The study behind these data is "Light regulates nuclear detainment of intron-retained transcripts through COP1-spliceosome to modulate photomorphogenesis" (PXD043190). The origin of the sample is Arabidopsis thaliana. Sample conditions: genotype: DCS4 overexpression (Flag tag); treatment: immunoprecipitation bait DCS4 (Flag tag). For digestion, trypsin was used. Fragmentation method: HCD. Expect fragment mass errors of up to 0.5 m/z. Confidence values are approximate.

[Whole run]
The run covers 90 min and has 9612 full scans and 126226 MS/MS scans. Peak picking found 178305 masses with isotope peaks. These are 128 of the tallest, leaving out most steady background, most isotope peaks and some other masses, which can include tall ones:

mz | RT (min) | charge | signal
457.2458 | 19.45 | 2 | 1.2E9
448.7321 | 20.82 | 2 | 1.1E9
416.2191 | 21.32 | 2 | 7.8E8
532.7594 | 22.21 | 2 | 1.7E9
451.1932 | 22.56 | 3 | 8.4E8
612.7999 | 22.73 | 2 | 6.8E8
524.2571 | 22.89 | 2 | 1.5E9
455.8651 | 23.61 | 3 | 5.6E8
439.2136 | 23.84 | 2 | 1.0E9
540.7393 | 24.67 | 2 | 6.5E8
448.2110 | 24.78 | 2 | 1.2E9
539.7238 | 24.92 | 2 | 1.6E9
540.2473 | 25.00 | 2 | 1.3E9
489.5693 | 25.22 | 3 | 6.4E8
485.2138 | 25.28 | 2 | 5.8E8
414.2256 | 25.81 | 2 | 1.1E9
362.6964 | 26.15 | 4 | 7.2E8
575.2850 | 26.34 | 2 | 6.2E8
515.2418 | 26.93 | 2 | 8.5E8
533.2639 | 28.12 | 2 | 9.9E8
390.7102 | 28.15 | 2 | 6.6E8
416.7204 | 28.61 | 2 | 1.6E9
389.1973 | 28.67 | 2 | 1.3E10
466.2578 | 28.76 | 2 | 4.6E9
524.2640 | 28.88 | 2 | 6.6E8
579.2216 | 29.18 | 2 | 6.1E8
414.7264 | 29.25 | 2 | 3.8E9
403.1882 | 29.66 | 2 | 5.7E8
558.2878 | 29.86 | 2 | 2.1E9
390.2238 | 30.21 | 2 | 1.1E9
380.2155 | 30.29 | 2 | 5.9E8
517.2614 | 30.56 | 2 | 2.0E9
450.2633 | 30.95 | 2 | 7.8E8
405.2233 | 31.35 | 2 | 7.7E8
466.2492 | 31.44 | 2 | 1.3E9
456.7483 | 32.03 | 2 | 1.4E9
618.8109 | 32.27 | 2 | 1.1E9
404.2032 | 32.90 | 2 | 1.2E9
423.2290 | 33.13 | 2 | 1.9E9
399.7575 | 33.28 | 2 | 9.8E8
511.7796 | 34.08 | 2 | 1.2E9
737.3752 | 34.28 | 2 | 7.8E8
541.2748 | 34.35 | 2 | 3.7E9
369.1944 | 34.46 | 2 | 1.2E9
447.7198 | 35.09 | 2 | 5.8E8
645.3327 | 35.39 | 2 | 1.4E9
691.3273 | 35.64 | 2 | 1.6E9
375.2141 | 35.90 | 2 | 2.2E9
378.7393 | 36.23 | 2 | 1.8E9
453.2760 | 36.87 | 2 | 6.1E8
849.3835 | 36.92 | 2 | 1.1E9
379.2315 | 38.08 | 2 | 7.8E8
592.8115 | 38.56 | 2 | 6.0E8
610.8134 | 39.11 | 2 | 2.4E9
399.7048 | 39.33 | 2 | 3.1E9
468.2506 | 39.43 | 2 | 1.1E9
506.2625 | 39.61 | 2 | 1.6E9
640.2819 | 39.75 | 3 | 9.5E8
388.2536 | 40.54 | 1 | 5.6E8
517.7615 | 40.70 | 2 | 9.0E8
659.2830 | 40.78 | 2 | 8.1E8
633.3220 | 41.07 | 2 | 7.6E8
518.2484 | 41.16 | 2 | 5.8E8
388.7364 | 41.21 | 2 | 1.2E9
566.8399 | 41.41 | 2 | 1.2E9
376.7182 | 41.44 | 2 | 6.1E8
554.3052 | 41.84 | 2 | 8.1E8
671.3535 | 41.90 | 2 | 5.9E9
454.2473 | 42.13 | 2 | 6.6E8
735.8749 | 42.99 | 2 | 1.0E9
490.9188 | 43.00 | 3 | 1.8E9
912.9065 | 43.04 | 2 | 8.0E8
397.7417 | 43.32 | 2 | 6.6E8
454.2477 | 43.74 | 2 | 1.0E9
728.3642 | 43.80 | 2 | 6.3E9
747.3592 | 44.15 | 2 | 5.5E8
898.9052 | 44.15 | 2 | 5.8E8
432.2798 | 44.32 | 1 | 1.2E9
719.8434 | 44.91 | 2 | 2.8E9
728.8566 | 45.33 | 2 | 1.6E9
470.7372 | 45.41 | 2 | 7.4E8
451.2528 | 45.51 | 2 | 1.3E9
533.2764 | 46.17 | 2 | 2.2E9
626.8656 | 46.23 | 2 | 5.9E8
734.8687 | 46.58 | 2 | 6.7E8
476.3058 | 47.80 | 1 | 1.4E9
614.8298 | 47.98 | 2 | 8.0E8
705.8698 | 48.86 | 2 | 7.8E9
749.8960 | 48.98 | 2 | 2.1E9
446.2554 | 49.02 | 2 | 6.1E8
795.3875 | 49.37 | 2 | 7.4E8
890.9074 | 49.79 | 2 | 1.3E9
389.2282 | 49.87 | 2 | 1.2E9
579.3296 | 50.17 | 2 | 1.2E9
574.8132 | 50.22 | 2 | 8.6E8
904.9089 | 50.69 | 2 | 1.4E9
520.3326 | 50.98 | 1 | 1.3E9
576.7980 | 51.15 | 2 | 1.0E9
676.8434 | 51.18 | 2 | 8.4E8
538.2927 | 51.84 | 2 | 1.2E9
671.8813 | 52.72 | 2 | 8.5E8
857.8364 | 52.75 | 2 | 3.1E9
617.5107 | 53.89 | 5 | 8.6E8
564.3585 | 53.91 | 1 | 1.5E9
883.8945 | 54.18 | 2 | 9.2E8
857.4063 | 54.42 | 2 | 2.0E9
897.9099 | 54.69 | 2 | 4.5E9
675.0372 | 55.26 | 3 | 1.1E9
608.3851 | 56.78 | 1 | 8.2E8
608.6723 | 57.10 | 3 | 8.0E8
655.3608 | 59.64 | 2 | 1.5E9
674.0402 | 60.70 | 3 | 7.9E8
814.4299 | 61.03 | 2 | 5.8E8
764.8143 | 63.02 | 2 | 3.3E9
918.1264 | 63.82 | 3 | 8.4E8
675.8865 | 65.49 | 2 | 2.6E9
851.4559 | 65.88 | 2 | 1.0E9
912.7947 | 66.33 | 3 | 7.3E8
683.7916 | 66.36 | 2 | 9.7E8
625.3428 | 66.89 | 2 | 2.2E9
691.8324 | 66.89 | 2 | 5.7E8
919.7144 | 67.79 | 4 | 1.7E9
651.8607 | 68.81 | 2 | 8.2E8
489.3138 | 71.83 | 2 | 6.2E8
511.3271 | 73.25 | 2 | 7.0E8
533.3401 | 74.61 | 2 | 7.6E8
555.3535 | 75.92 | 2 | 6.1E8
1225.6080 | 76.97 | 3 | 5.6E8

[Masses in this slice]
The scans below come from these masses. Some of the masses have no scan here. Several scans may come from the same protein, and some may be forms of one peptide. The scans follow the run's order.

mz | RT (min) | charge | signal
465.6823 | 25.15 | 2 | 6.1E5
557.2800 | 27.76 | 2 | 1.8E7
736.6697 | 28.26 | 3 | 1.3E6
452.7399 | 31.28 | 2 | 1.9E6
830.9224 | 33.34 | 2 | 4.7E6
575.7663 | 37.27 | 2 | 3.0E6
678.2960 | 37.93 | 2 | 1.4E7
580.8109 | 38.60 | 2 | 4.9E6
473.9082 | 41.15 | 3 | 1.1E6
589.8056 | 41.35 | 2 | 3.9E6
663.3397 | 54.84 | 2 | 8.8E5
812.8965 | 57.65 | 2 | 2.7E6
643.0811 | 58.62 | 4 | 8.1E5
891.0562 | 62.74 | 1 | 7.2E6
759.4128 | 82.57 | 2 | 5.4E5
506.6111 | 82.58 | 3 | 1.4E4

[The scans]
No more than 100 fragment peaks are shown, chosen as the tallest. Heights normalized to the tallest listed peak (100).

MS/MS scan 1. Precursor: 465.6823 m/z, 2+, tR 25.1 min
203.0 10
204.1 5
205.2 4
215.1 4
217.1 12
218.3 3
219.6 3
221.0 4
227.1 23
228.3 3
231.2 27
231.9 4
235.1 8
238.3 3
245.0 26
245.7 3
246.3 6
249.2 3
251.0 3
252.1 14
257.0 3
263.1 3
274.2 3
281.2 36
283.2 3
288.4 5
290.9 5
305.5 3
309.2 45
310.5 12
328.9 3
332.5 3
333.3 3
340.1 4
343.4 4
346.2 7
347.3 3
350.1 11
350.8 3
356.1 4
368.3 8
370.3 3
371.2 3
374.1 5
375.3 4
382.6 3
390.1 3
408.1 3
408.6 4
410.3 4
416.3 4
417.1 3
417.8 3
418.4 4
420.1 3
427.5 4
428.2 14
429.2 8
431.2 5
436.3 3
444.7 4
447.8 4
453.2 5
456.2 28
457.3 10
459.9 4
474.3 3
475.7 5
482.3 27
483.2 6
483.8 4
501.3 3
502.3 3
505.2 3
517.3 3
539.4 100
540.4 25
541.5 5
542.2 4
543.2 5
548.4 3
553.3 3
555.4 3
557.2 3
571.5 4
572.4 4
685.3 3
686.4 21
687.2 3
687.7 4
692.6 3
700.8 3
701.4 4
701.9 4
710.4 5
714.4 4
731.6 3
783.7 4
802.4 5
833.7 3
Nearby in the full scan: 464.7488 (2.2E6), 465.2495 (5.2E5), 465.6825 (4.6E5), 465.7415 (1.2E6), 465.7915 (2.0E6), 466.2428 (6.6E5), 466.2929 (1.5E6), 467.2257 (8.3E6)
Peptide call: EDFGGGHPD 95%
Fragment matches:
- 217.1: a2
- 227.1: b2-H2O
- 231.2: y2
- 368.3: y3
- 431.2: b4-H2O
- 482.3: y5
- 483.2: y5+i
- 539.4: y6
- 540.4: y6+i
- 686.4: y7

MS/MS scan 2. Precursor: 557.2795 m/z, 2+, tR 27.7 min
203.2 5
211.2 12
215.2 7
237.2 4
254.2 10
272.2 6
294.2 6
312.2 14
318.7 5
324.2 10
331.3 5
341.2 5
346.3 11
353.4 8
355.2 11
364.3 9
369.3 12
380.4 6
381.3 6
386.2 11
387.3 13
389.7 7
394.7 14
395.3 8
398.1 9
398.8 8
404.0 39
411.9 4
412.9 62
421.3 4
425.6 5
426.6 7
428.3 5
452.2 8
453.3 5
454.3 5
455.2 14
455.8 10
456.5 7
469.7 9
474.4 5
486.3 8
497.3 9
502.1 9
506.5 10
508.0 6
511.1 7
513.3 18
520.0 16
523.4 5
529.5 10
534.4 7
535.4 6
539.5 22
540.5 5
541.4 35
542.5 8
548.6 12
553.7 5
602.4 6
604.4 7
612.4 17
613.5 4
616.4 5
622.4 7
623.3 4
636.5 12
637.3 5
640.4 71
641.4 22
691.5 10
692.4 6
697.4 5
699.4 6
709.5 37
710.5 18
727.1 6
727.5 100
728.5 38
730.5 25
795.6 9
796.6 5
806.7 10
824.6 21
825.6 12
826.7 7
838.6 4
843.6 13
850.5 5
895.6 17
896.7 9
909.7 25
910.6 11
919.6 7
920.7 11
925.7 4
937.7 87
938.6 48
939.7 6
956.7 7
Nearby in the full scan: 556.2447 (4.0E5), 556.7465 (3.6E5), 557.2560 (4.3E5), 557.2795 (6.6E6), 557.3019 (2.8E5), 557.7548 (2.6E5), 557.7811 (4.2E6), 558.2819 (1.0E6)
Peptide call: STSQHVSPITG 99%
Fragment matches:
- 387.3: y4 or b4-NH3
- 412.9: b8^2
- 474.4: y5
- 523.4: b5-H2O
- 541.4: b5
- 542.5: b5+i
- 548.6: precursor-H2O^2
- 612.4: a6
- 622.4: b6-H2O
- 640.4: b6
- 641.4: b6+i
- 699.4: a7
- 709.5: b7-H2O
- 710.5: y7
- 727.5: b7
- 728.5: b7+i
- 824.6: b8
- 825.6: b8+i
- 838.6: y8
- 919.6: b9-H2O
- 925.7: y9
- 937.7: b9
- 938.6: b9+i

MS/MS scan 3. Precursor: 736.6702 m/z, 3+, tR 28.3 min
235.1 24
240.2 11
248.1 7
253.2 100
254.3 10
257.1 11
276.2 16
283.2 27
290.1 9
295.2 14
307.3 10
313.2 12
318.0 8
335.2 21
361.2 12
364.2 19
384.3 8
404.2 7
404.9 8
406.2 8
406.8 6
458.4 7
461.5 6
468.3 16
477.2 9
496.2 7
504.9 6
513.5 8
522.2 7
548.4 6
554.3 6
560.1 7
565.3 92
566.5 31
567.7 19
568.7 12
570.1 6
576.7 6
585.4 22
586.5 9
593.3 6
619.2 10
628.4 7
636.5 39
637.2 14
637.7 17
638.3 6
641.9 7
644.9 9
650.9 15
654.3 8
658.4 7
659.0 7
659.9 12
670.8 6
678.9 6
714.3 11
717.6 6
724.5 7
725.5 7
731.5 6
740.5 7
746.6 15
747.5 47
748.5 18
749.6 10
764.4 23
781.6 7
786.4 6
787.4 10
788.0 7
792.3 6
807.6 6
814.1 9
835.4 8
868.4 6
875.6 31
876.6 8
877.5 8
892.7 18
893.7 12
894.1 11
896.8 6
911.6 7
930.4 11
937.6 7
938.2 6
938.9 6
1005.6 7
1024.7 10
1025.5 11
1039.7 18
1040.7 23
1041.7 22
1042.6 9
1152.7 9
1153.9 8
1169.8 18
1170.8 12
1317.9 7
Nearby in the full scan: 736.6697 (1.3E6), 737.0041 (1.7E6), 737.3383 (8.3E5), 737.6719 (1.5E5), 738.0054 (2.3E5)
Peptide call: GNYAQNHQQQFQQAPSQPH 99%
Fragment matches:
- 253.2: y2
- 307.3: a3
- 335.2: b3
- 406.2: b4
- 468.3: y4
- 548.4: y5-NH3
- 565.3: y5
- 585.4: b10^2
- 636.5: y6
- 659.0: b11^2
- 746.6: y7-H2O
- 747.5: y7-NH3
- 748.5: y7-NH3+i
- 764.4: y7
- 892.7: y8
- 893.7: y8+i
- 937.6: y16^2
- 1039.7: y9
- 1169.8: b10
- 1170.8: b10+i

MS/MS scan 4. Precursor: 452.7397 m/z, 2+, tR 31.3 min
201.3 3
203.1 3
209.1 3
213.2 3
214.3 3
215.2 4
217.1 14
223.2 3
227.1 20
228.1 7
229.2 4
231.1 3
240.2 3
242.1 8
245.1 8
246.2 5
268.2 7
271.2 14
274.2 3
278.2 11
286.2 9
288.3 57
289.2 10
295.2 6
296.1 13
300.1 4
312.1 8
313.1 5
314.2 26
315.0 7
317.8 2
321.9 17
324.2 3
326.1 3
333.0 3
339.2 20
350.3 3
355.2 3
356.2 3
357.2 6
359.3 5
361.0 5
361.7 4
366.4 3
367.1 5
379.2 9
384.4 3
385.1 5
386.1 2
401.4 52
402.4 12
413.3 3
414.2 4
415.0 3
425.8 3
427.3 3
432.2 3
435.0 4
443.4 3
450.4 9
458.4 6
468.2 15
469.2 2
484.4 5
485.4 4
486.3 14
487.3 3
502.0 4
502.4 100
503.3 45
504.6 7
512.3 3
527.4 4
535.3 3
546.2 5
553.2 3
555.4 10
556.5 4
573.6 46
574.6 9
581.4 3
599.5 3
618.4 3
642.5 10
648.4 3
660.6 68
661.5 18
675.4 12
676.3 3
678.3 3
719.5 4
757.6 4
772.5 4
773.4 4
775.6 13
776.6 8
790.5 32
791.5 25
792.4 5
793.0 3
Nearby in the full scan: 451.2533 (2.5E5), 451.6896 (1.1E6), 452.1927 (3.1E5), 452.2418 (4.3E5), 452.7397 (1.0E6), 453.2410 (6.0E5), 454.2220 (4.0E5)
Peptide call: EDSATILR 99%
Fragment matches:
- 245.1: b2
- 271.2: y2-NH3
- 288.3: y2
- 314.2: b3-H2O
- 384.4: y3-NH3
- 401.4: y3
- 402.4: y3+i
- 484.4: y4-H2O
- 486.3: b5-H2O
- 487.3: b5-H2O+i
- 502.4: y4
- 503.3: y4+i
- 573.6: y5
- 574.6: y5+i
- 642.5: y6-H2O
- 660.6: y6
- 661.5: y6+i
- 757.6: y7-H2O
- 775.6: y7
- 776.6: y7+i

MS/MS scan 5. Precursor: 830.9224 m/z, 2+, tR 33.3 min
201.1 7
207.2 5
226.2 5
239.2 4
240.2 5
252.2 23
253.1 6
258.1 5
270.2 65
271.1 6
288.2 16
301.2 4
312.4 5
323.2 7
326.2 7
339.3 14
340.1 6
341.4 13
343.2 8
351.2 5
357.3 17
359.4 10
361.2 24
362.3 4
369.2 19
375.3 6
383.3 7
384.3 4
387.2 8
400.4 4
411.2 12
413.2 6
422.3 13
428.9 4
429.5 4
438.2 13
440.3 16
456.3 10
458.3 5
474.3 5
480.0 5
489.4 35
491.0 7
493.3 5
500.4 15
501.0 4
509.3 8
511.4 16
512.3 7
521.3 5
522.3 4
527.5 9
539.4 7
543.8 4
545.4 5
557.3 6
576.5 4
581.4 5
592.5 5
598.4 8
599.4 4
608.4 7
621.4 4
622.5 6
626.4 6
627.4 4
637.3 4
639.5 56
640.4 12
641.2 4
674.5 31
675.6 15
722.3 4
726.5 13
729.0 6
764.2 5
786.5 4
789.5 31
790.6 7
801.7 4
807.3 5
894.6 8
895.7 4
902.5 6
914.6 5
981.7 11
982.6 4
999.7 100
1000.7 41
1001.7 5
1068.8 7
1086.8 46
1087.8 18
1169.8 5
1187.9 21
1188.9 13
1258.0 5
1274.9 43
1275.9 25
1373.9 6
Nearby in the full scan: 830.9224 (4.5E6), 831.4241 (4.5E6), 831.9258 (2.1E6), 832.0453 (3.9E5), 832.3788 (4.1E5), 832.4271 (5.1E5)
Peptide call: VSTVSTSPIDGQKPGTS 99%
Fragment matches:
- 207.2: y2
- 270.2: b3-H2O
- 288.2: b3
- 343.2: y4-H2O
- 359.4: a4
- 361.2: y4
- 362.3: y4+i
- 369.2: b4-H2O
- 387.2: b4
- 456.3: b5-H2O
- 474.3: b5
- 489.4: y5
- 500.4: y10^2
- 557.3: b6-H2O
- 674.5: y7
- 675.6: y7+i
- 789.5: y8
- 790.6: y8+i
- 902.5: y9
- 981.7: y10-H2O
- 999.7: y10
- 1000.7: y10+i
- 1068.8: y11-H2O
- 1086.8: y11
- 1087.8: y11+i
- 1169.8: y12-H2O
- 1187.9: y12
- 1188.9: y12+i
- 1274.9: y13
- 1275.9: y13+i
- 1373.9: y14

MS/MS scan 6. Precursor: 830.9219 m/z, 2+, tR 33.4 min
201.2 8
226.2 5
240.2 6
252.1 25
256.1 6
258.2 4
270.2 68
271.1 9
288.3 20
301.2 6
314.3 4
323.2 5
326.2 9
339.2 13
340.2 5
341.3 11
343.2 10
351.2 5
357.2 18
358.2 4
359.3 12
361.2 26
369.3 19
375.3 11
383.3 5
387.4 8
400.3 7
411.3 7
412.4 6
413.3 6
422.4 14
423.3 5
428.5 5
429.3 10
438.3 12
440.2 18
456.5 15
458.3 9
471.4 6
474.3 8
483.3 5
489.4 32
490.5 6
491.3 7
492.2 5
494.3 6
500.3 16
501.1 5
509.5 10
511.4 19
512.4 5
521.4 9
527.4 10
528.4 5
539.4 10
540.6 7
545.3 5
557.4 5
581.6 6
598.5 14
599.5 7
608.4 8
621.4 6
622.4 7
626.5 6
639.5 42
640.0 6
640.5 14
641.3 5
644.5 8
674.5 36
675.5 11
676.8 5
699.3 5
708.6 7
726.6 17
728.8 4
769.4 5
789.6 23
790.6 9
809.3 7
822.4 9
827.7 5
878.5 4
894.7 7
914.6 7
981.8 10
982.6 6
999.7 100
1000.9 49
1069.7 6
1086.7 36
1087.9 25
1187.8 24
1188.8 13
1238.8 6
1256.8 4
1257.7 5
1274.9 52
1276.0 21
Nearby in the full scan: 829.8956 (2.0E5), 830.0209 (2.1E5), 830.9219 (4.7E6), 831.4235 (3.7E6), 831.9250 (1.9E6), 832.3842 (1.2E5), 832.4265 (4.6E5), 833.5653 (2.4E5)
Same precursor as scan 5 and at about the same time. Shared peaks include scan 5's y4, y5, y7, y8, y10, y11, y12 and y13.
Peptide call: VSTVSTSPIDGQKPGTS 99%
Fragment matches:
- 270.2: b3-H2O
- 288.3: b3
- 359.3: a4
- 361.2: y4
- 369.3: b4-H2O
- 387.4: b4
- 456.5: b5-H2O
- 471.4: y5-H2O
- 474.3: b5
- 489.4: y5
- 490.5: y5+i
- 557.4: b6-H2O
- 644.5: b7-H2O
- 674.5: y7
- 675.5: y7+i
- 789.6: y8
- 790.6: y8+i
- 822.4: precursor-H2O^2
- 999.7: y10
- 1000.9: y10+i
- 1069.7: y11-NH3
- 1086.7: y11
- 1087.9: y11+i
- 1187.8: y12
- 1188.8: y12+i
- 1256.8: y13-H2O
- 1257.7: y13-NH3
- 1274.9: y13
- 1276.0: y13+i

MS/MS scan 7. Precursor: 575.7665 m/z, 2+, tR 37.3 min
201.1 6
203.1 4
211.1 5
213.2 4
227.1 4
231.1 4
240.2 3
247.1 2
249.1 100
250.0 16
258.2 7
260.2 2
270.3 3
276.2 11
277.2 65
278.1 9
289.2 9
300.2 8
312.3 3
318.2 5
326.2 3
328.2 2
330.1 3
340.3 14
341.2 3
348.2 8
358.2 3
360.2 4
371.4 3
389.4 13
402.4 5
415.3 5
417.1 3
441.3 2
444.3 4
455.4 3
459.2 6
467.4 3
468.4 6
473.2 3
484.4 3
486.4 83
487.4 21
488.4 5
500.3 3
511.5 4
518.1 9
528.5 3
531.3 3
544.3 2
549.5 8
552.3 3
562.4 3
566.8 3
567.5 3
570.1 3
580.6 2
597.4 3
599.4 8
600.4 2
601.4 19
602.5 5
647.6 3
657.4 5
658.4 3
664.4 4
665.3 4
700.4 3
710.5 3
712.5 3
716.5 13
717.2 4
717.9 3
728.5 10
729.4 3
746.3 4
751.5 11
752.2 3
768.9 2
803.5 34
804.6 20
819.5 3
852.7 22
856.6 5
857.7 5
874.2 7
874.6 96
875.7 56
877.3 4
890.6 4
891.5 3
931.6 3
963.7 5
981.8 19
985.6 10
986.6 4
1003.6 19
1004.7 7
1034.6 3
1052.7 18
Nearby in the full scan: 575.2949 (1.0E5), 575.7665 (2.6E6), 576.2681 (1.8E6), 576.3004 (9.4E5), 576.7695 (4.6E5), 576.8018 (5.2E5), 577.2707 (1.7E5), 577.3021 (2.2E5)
Peptide call: FEASDDPLEK 99%
Fragment matches:
- 249.1: a2
- 258.2: y2-H2O
- 276.2: y2
- 277.2: b2
- 348.2: b3
- 389.4: y3
- 468.4: y4-H2O
- 486.4: y4
- 487.4: y4+i
- 601.4: y5
- 602.5: y5+i
- 716.5: y6
- 803.5: y7
- 804.6: y7+i
- 856.6: y8-H2O
- 874.6: y8
- 875.7: y8+i
- 985.6: y9-H2O
- 1003.6: y9
- 1004.7: y9+i

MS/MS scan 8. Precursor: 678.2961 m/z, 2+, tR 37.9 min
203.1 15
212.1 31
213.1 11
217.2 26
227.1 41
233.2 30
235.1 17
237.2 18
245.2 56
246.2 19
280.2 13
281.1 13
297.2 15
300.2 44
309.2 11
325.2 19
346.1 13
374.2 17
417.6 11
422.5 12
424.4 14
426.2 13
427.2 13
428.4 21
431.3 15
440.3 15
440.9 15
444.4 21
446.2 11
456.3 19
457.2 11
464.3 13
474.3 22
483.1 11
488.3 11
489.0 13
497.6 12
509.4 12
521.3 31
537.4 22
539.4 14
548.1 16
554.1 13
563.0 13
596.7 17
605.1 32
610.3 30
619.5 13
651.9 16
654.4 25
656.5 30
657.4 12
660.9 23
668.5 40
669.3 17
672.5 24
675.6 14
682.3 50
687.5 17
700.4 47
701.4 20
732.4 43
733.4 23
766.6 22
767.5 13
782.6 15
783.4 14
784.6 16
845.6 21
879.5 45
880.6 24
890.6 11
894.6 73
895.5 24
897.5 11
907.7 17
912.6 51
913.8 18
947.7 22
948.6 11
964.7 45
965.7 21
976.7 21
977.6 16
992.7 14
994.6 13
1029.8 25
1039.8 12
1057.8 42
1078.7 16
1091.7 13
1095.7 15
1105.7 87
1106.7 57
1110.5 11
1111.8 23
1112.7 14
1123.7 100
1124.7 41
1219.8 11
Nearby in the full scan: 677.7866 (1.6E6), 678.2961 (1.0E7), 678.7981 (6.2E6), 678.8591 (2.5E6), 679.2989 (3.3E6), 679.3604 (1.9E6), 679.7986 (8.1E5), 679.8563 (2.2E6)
Relative to scan 1, this peptide measures about 425.23 Da heavier. Moved by the same mass: that scan's y2 to 656.5 (y6 here), y5 to 907.7 (y9 here), y6 to 964.7 (y10 here), y7 to 1111.8 (y11 here).
Peptide call: EDFGGGHPDPNLT 99%
Fragment matches:
- 217.2: a2
- 227.1: b2-H2O
- 233.2: y2
- 245.2: b2
- 374.2: b3-H2O
- 431.3: b4-H2O
- 444.4: y4
- 488.3: b5-H2O
- 656.5: y6
- 657.4: y6+i
- 682.3: b7-H2O
- 700.4: b7
- 701.4: b7+i
- 907.7: y9
- 912.6: b9
- 964.7: y10
- 965.7: y10+i
- 1111.8: y11
- 1112.7: y11+i
- 1123.7: b11
- 1124.7: b11+i

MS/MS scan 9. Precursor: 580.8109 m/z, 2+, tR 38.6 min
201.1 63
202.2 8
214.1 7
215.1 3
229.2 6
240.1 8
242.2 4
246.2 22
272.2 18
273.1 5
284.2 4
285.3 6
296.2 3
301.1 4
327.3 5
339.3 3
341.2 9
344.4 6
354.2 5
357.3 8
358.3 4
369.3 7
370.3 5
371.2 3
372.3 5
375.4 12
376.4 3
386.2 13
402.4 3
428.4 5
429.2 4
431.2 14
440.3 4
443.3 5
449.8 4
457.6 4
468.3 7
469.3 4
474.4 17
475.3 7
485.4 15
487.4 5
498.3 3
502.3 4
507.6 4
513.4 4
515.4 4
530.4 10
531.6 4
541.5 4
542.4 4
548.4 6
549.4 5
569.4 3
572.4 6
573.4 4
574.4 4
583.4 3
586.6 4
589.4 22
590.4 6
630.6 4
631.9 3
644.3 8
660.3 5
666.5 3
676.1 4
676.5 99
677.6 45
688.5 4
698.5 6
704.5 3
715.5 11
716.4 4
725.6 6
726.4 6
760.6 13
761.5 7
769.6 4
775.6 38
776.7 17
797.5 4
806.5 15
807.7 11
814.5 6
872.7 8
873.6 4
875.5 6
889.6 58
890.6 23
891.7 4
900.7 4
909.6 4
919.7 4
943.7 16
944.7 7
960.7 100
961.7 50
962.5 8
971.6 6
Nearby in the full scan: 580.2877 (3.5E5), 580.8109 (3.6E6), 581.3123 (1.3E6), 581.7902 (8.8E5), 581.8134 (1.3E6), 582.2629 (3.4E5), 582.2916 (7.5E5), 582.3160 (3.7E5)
Peptide call: SLANVSDVEVK 99%
Fragment matches:
- 201.1: b2
- 229.2: y2-NH3
- 246.2: y2
- 272.2: b3
- 369.3: b4-NH3
- 375.4: y3
- 376.4: y3+i
- 386.2: b4
- 468.3: b5-NH3
- 474.4: y4
- 475.3: y4+i
- 485.4: b5
- 589.4: y5
- 590.4: y5+i
- 676.5: y6
- 677.6: y6+i
- 775.6: y7
- 776.7: y7+i
- 889.6: y8
- 890.6: y8+i
- 960.7: y9
- 961.7: y9+i

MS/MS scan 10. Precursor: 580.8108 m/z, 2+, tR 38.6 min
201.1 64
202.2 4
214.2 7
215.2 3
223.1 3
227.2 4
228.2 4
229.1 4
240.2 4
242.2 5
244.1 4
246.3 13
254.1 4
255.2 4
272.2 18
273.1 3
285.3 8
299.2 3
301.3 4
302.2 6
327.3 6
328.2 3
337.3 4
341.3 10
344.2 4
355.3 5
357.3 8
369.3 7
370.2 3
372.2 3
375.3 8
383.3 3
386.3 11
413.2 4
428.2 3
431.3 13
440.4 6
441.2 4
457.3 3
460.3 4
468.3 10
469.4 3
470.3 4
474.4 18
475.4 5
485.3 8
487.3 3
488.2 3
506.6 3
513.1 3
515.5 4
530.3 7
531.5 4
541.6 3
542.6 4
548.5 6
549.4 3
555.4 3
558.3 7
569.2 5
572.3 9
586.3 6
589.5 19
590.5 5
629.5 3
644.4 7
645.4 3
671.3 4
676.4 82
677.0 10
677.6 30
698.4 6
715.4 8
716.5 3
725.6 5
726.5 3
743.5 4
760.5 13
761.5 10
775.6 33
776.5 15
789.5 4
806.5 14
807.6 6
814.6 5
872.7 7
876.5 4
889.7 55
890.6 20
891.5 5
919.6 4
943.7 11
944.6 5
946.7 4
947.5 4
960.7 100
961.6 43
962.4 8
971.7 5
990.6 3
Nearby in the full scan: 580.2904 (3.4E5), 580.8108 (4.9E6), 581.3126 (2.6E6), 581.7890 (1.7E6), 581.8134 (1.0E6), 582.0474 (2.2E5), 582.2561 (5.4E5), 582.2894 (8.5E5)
The same precursor as scan 9 and at about the same time. The peaks in common include that scan's y2, y3, y4, y5, y6, y7, y8 and y9.
Peptide call: SLANVSDVEVK 99%
Fragment matches:
- 201.1: b2
- 246.3: y2
- 272.2: b3
- 357.3: y3-H2O
- 369.3: b4-NH3
- 375.3: y3
- 386.3: b4
- 468.3: b5-NH3
- 469.4: b5-NH3+i
- 474.4: y4
- 475.4: y4+i
- 485.3: b5
- 555.4: b6-NH3
- 589.5: y5
- 590.5: y5+i
- 676.4: y6
- 775.6: y7
- 776.5: y7+i
- 889.7: y8
- 890.6: y8+i
- 943.7: y9-NH3
- 944.6: y9-NH3+i
- 960.7: y9
- 961.6: y9+i

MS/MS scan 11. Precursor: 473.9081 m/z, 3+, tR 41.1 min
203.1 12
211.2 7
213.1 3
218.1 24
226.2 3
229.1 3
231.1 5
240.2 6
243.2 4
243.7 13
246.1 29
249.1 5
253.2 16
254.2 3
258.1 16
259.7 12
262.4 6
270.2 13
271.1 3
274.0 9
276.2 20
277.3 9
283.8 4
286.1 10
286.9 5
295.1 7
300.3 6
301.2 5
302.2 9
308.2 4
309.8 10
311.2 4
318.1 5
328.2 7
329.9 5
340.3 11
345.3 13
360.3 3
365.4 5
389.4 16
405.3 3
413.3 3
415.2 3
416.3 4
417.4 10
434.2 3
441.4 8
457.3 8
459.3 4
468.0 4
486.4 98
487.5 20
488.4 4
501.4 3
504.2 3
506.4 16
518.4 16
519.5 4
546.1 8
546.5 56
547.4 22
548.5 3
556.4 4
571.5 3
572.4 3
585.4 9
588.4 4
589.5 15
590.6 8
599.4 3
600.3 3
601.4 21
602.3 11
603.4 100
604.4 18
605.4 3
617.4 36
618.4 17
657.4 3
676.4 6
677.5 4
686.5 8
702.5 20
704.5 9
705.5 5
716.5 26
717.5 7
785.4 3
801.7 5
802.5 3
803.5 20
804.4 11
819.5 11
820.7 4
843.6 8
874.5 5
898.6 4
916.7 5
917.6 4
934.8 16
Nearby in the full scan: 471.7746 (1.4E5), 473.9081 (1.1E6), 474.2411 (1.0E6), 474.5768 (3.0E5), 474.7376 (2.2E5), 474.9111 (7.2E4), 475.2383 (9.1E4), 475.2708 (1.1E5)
Against scan 7, this peptide measures about 269.18 Da heavier. The peaks in common include that scan's y2, y3, y4, y5, y6, y7 and y8. Shifted by that mass: scan 7's b2 to 546.5 (b4 here), b3 to 617.4 (b5 here).
Peptide call: LRFEASDDPLEK 99%
Fragment matches:
- 243.7: y4^2
- 253.2: b2-NH3
- 270.2: b2
- 274.0: b4^2
- 276.2: y2
- 389.4: y3
- 417.4: b3
- 486.4: y4
- 487.5: y4+i
- 546.5: b4
- 547.4: b4+i
- 601.4: y5
- 602.3: y5+i
- 617.4: b5
- 618.4: b5+i
- 704.5: b6
- 716.5: y6
- 717.5: y6+i
- 803.5: y7
- 804.4: y7+i
- 819.5: b7
- 874.5: y8

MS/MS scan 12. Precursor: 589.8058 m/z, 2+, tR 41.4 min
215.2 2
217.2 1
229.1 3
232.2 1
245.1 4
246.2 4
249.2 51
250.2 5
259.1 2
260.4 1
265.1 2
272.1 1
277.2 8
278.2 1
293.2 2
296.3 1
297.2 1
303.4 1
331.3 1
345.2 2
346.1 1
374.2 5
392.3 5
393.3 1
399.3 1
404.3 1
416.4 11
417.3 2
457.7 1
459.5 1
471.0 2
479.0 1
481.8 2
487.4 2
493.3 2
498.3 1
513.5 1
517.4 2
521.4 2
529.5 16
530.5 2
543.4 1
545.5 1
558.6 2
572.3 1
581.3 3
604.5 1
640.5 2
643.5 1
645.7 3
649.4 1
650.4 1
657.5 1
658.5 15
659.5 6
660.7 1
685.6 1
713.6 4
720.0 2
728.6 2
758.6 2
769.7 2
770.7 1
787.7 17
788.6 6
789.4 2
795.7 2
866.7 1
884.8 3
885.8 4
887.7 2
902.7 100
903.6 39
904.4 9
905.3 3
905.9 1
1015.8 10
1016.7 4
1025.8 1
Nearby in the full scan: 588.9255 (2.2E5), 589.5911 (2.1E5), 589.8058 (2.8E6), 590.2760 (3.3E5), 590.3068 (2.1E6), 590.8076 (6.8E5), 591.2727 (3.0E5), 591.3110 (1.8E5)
Peptide call: YIDEEIAVAR 99%
Fragment matches:
- 229.1: y2-NH3
- 246.2: y2
- 249.2: a2
- 277.2: b2
- 345.2: y3
- 374.2: b3-H2O
- 392.3: b3
- 393.3: b3+i
- 416.4: y4
- 417.3: y4+i
- 493.3: a4
- 521.4: b4
- 529.5: y5
- 530.5: y5+i
- 640.5: y6-H2O
- 658.5: y6
- 659.5: y6+i
- 787.7: y7
- 788.6: y7+i
- 884.8: y8-H2O
- 902.7: y8
- 903.6: y8+i
- 1015.8: y9
- 1016.7: y9+i

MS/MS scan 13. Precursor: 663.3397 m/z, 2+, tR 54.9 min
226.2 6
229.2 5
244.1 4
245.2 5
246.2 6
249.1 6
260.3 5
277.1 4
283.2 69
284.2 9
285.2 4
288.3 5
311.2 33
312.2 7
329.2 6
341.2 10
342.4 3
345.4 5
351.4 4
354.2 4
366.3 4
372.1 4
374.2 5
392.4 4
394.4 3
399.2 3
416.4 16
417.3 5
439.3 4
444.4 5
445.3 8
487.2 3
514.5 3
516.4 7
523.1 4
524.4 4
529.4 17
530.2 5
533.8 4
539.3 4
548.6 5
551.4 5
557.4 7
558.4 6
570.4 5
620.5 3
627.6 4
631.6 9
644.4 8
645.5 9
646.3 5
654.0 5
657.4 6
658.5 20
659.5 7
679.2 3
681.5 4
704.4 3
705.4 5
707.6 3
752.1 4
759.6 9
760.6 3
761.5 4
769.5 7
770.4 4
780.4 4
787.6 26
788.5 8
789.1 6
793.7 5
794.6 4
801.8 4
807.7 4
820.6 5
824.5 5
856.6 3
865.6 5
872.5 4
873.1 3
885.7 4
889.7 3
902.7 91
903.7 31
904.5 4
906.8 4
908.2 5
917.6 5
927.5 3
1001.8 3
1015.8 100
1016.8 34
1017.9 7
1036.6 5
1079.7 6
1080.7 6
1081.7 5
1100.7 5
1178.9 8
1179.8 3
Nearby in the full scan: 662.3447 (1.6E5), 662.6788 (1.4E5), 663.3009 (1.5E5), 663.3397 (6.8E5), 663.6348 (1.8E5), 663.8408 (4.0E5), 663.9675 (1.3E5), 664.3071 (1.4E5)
Compared with scan 12, the neutral mass is about 147.07 Da heavier. Recurring here: scan 12's y2, y3, y4, y5, y6, y7, y8 and y9. Shifted by that mass: that scan's b3 to 539.3 (b4 here).
Peptide call: FYIDEEIAVAR 99%
Fragment matches:
- 246.2: y2
- 283.2: a2
- 311.2: b2
- 345.4: y3
- 416.4: y4
- 417.3: y4+i
- 529.4: y5
- 530.2: y5+i
- 539.3: b4
- 658.5: y6
- 659.5: y6+i
- 787.6: y7
- 788.5: y7+i
- 902.7: y8
- 903.7: y8+i
- 1015.8: y9
- 1016.8: y9+i
- 1080.7: b9
- 1081.7: b9+i
- 1178.9: y10
- 1179.8: y10+i

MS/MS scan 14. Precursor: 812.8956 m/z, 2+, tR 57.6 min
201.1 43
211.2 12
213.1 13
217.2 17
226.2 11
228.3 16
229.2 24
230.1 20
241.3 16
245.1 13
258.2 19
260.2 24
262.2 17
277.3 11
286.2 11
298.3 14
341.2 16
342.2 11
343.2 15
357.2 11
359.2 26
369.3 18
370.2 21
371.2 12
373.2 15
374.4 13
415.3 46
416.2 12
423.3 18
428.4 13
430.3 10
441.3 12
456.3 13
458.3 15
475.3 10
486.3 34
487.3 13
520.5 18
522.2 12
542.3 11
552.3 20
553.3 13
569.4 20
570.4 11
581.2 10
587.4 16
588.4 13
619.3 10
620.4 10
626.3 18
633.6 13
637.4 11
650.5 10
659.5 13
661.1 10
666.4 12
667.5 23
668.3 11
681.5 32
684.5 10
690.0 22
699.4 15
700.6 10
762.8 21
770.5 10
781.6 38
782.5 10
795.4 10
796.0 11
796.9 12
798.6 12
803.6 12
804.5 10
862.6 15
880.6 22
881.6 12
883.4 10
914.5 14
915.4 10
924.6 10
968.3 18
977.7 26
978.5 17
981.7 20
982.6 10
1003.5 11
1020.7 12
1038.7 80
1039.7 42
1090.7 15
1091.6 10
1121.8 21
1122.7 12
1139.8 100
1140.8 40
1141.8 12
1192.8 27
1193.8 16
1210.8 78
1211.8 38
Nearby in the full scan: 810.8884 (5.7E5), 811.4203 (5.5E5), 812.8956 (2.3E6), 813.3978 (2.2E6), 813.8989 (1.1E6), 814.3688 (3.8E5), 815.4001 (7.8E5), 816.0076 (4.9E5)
Peptide call: DLWATGTVNDEYLK 99%
Fragment matches:
- 201.1: a2
- 211.2: b2-H2O
- 229.2: b2
- 260.2: y2
- 415.3: b3
- 416.2: b3+i
- 423.3: y3
- 486.3: b4
- 487.3: b4+i
- 552.3: y4
- 569.4: b5-H2O
- 587.4: b5
- 626.3: b6-H2O
- 650.5: y5-NH3
- 667.5: y5
- 781.6: y6
- 782.5: y6+i
- 880.6: y7
- 881.6: y7+i
- 981.7: y8
- 982.6: y8+i
- 1038.7: y9
- 1039.7: y9+i
- 1139.8: y10
- 1140.8: y10+i
- 1210.8: y11
- 1211.8: y11+i

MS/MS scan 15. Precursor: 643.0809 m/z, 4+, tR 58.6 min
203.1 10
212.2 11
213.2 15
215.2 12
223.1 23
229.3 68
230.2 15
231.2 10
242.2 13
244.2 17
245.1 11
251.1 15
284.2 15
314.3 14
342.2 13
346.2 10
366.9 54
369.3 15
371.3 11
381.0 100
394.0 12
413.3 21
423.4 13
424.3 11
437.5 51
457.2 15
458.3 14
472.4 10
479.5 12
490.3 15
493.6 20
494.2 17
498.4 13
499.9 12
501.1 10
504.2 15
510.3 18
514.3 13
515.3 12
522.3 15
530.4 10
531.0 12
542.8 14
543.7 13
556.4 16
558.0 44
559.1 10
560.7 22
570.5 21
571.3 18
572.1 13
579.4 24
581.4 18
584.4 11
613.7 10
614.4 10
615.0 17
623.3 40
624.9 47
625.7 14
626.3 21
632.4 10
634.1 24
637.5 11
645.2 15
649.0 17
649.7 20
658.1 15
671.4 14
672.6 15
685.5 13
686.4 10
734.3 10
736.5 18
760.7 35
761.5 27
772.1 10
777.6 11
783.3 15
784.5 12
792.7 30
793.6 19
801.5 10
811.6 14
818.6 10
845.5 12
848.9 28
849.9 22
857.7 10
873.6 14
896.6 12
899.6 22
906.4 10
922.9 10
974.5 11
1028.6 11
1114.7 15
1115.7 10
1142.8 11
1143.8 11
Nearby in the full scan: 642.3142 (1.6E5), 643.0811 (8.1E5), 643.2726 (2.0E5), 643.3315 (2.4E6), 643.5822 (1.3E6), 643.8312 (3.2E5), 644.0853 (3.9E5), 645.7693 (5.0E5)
Peptide call: HINEEHILGAISIDKDVDGFHPL 99%
Fragment matches:
- 229.3: y2
- 381.0: b6^2
- 437.5: b7^2
- 558.0: b10^2 or b15^3
- 570.5: y5
- 623.3: b5
- 658.1: b12^2
- 685.5: y6
- 760.7: b6
- 772.1: b14^2
- 784.5: y7
- 792.7: y15^2
- 873.6: b7
- 899.6: y8
- 1114.7: b10
- 1115.7: b10+i

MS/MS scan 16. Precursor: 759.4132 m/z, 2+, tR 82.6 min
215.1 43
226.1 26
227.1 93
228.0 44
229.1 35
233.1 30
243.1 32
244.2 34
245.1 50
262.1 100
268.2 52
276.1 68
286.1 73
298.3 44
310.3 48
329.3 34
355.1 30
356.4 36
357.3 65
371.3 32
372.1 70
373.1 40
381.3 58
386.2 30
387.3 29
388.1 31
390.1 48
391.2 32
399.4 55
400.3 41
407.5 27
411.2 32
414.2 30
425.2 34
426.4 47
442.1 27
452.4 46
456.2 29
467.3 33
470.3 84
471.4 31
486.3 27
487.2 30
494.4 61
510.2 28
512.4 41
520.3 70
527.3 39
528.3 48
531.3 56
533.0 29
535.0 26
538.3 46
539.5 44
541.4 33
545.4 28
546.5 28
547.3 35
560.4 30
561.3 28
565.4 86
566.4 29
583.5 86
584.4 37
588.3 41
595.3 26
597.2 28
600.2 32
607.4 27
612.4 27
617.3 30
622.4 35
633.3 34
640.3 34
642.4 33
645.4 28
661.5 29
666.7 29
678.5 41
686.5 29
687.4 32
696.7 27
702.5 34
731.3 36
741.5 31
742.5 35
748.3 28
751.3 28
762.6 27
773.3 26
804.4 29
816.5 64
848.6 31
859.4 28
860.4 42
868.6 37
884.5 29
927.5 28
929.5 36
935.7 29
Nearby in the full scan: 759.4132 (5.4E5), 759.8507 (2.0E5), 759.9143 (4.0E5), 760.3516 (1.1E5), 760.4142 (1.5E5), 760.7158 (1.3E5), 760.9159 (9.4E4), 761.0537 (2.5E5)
Peptide call: LLATLALGDLFQNE 99%
Fragment matches:
- 227.1: b2
- 262.1: y2
- 298.3: b3
- 390.1: y3
- 399.4: b4
- 512.4: b5
- 583.5: b6
- 584.4: b6+i
- 696.7: b7
- 748.3: y6-NH3
- 804.4: y7-H2O
- 868.6: b9
- 935.7: y8

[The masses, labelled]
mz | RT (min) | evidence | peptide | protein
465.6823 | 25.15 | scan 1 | EDFGGGHPD | At1g23190 (or a close relative)
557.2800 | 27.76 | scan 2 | STSQHVSPITG | RPS16-1
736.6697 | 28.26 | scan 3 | GNYAQNHQQQFQQAPSQPH | RH8
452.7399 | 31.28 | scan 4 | EDSATILR | CSI1
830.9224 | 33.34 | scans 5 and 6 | VSTVSTSPIDGQKPGTS | At1g23190
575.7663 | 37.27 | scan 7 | FEASDDPLEK | ABCG11
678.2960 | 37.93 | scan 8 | EDFGGGHPDPNLT | At1g23190 (or a close relative)
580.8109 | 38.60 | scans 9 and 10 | SLANVSDVEVK | FGGY carbohydrate kinase domain-containing protein (A0A5S9XZF4)
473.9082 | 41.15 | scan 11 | LRFEASDDPLEK | ABCG11
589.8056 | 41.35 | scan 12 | YIDEEIAVAR | hypothetical protein (A0A7G2DXL7)
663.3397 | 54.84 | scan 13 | FYIDEEIAVAR | hypothetical protein (A0A7G2DXL7)
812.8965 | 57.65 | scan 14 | DLWATGTVNDEYLK | CSI1
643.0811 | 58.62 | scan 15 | HINEEHILGAISIDKDVDGFHPL | FOLD2
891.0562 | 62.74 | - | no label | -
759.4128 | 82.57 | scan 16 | LLATLALGDLFQNE | CSI1
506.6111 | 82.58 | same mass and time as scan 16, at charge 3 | LLATLALGDLFQNE | CSI1

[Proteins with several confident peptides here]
- Scans 1, 5, 6 and 8: 3 peptides of Probable phosphoglucomutase, cytoplasmic 1 (At1g23190, O49299). These scans cover residues 5-21 and 259-271 of its 583 residues. 2 of the peptides could also come from a close relative.
- Scans 4, 14 and 16: 3 peptides of Protein CELLULOSE SYNTHASE INTERACTIVE 1 (CSI1, F4IIM1). These scans cover residues 553-560, 1802-1815 and 1920-1933 of its 2150 residues.
- Scans 7 and 11: 2 peptides of ABC transporter G family member 11 (ABCG11, Q8RXN0). These scans cover residues 322-333 of its 703 residues.
- Scans 12 and 13: 2 peptides of hypothetical protein (AT9943_LOCUS1560, A0A7G2DXL7). These scans cover residues 198-208 of its 423 residues.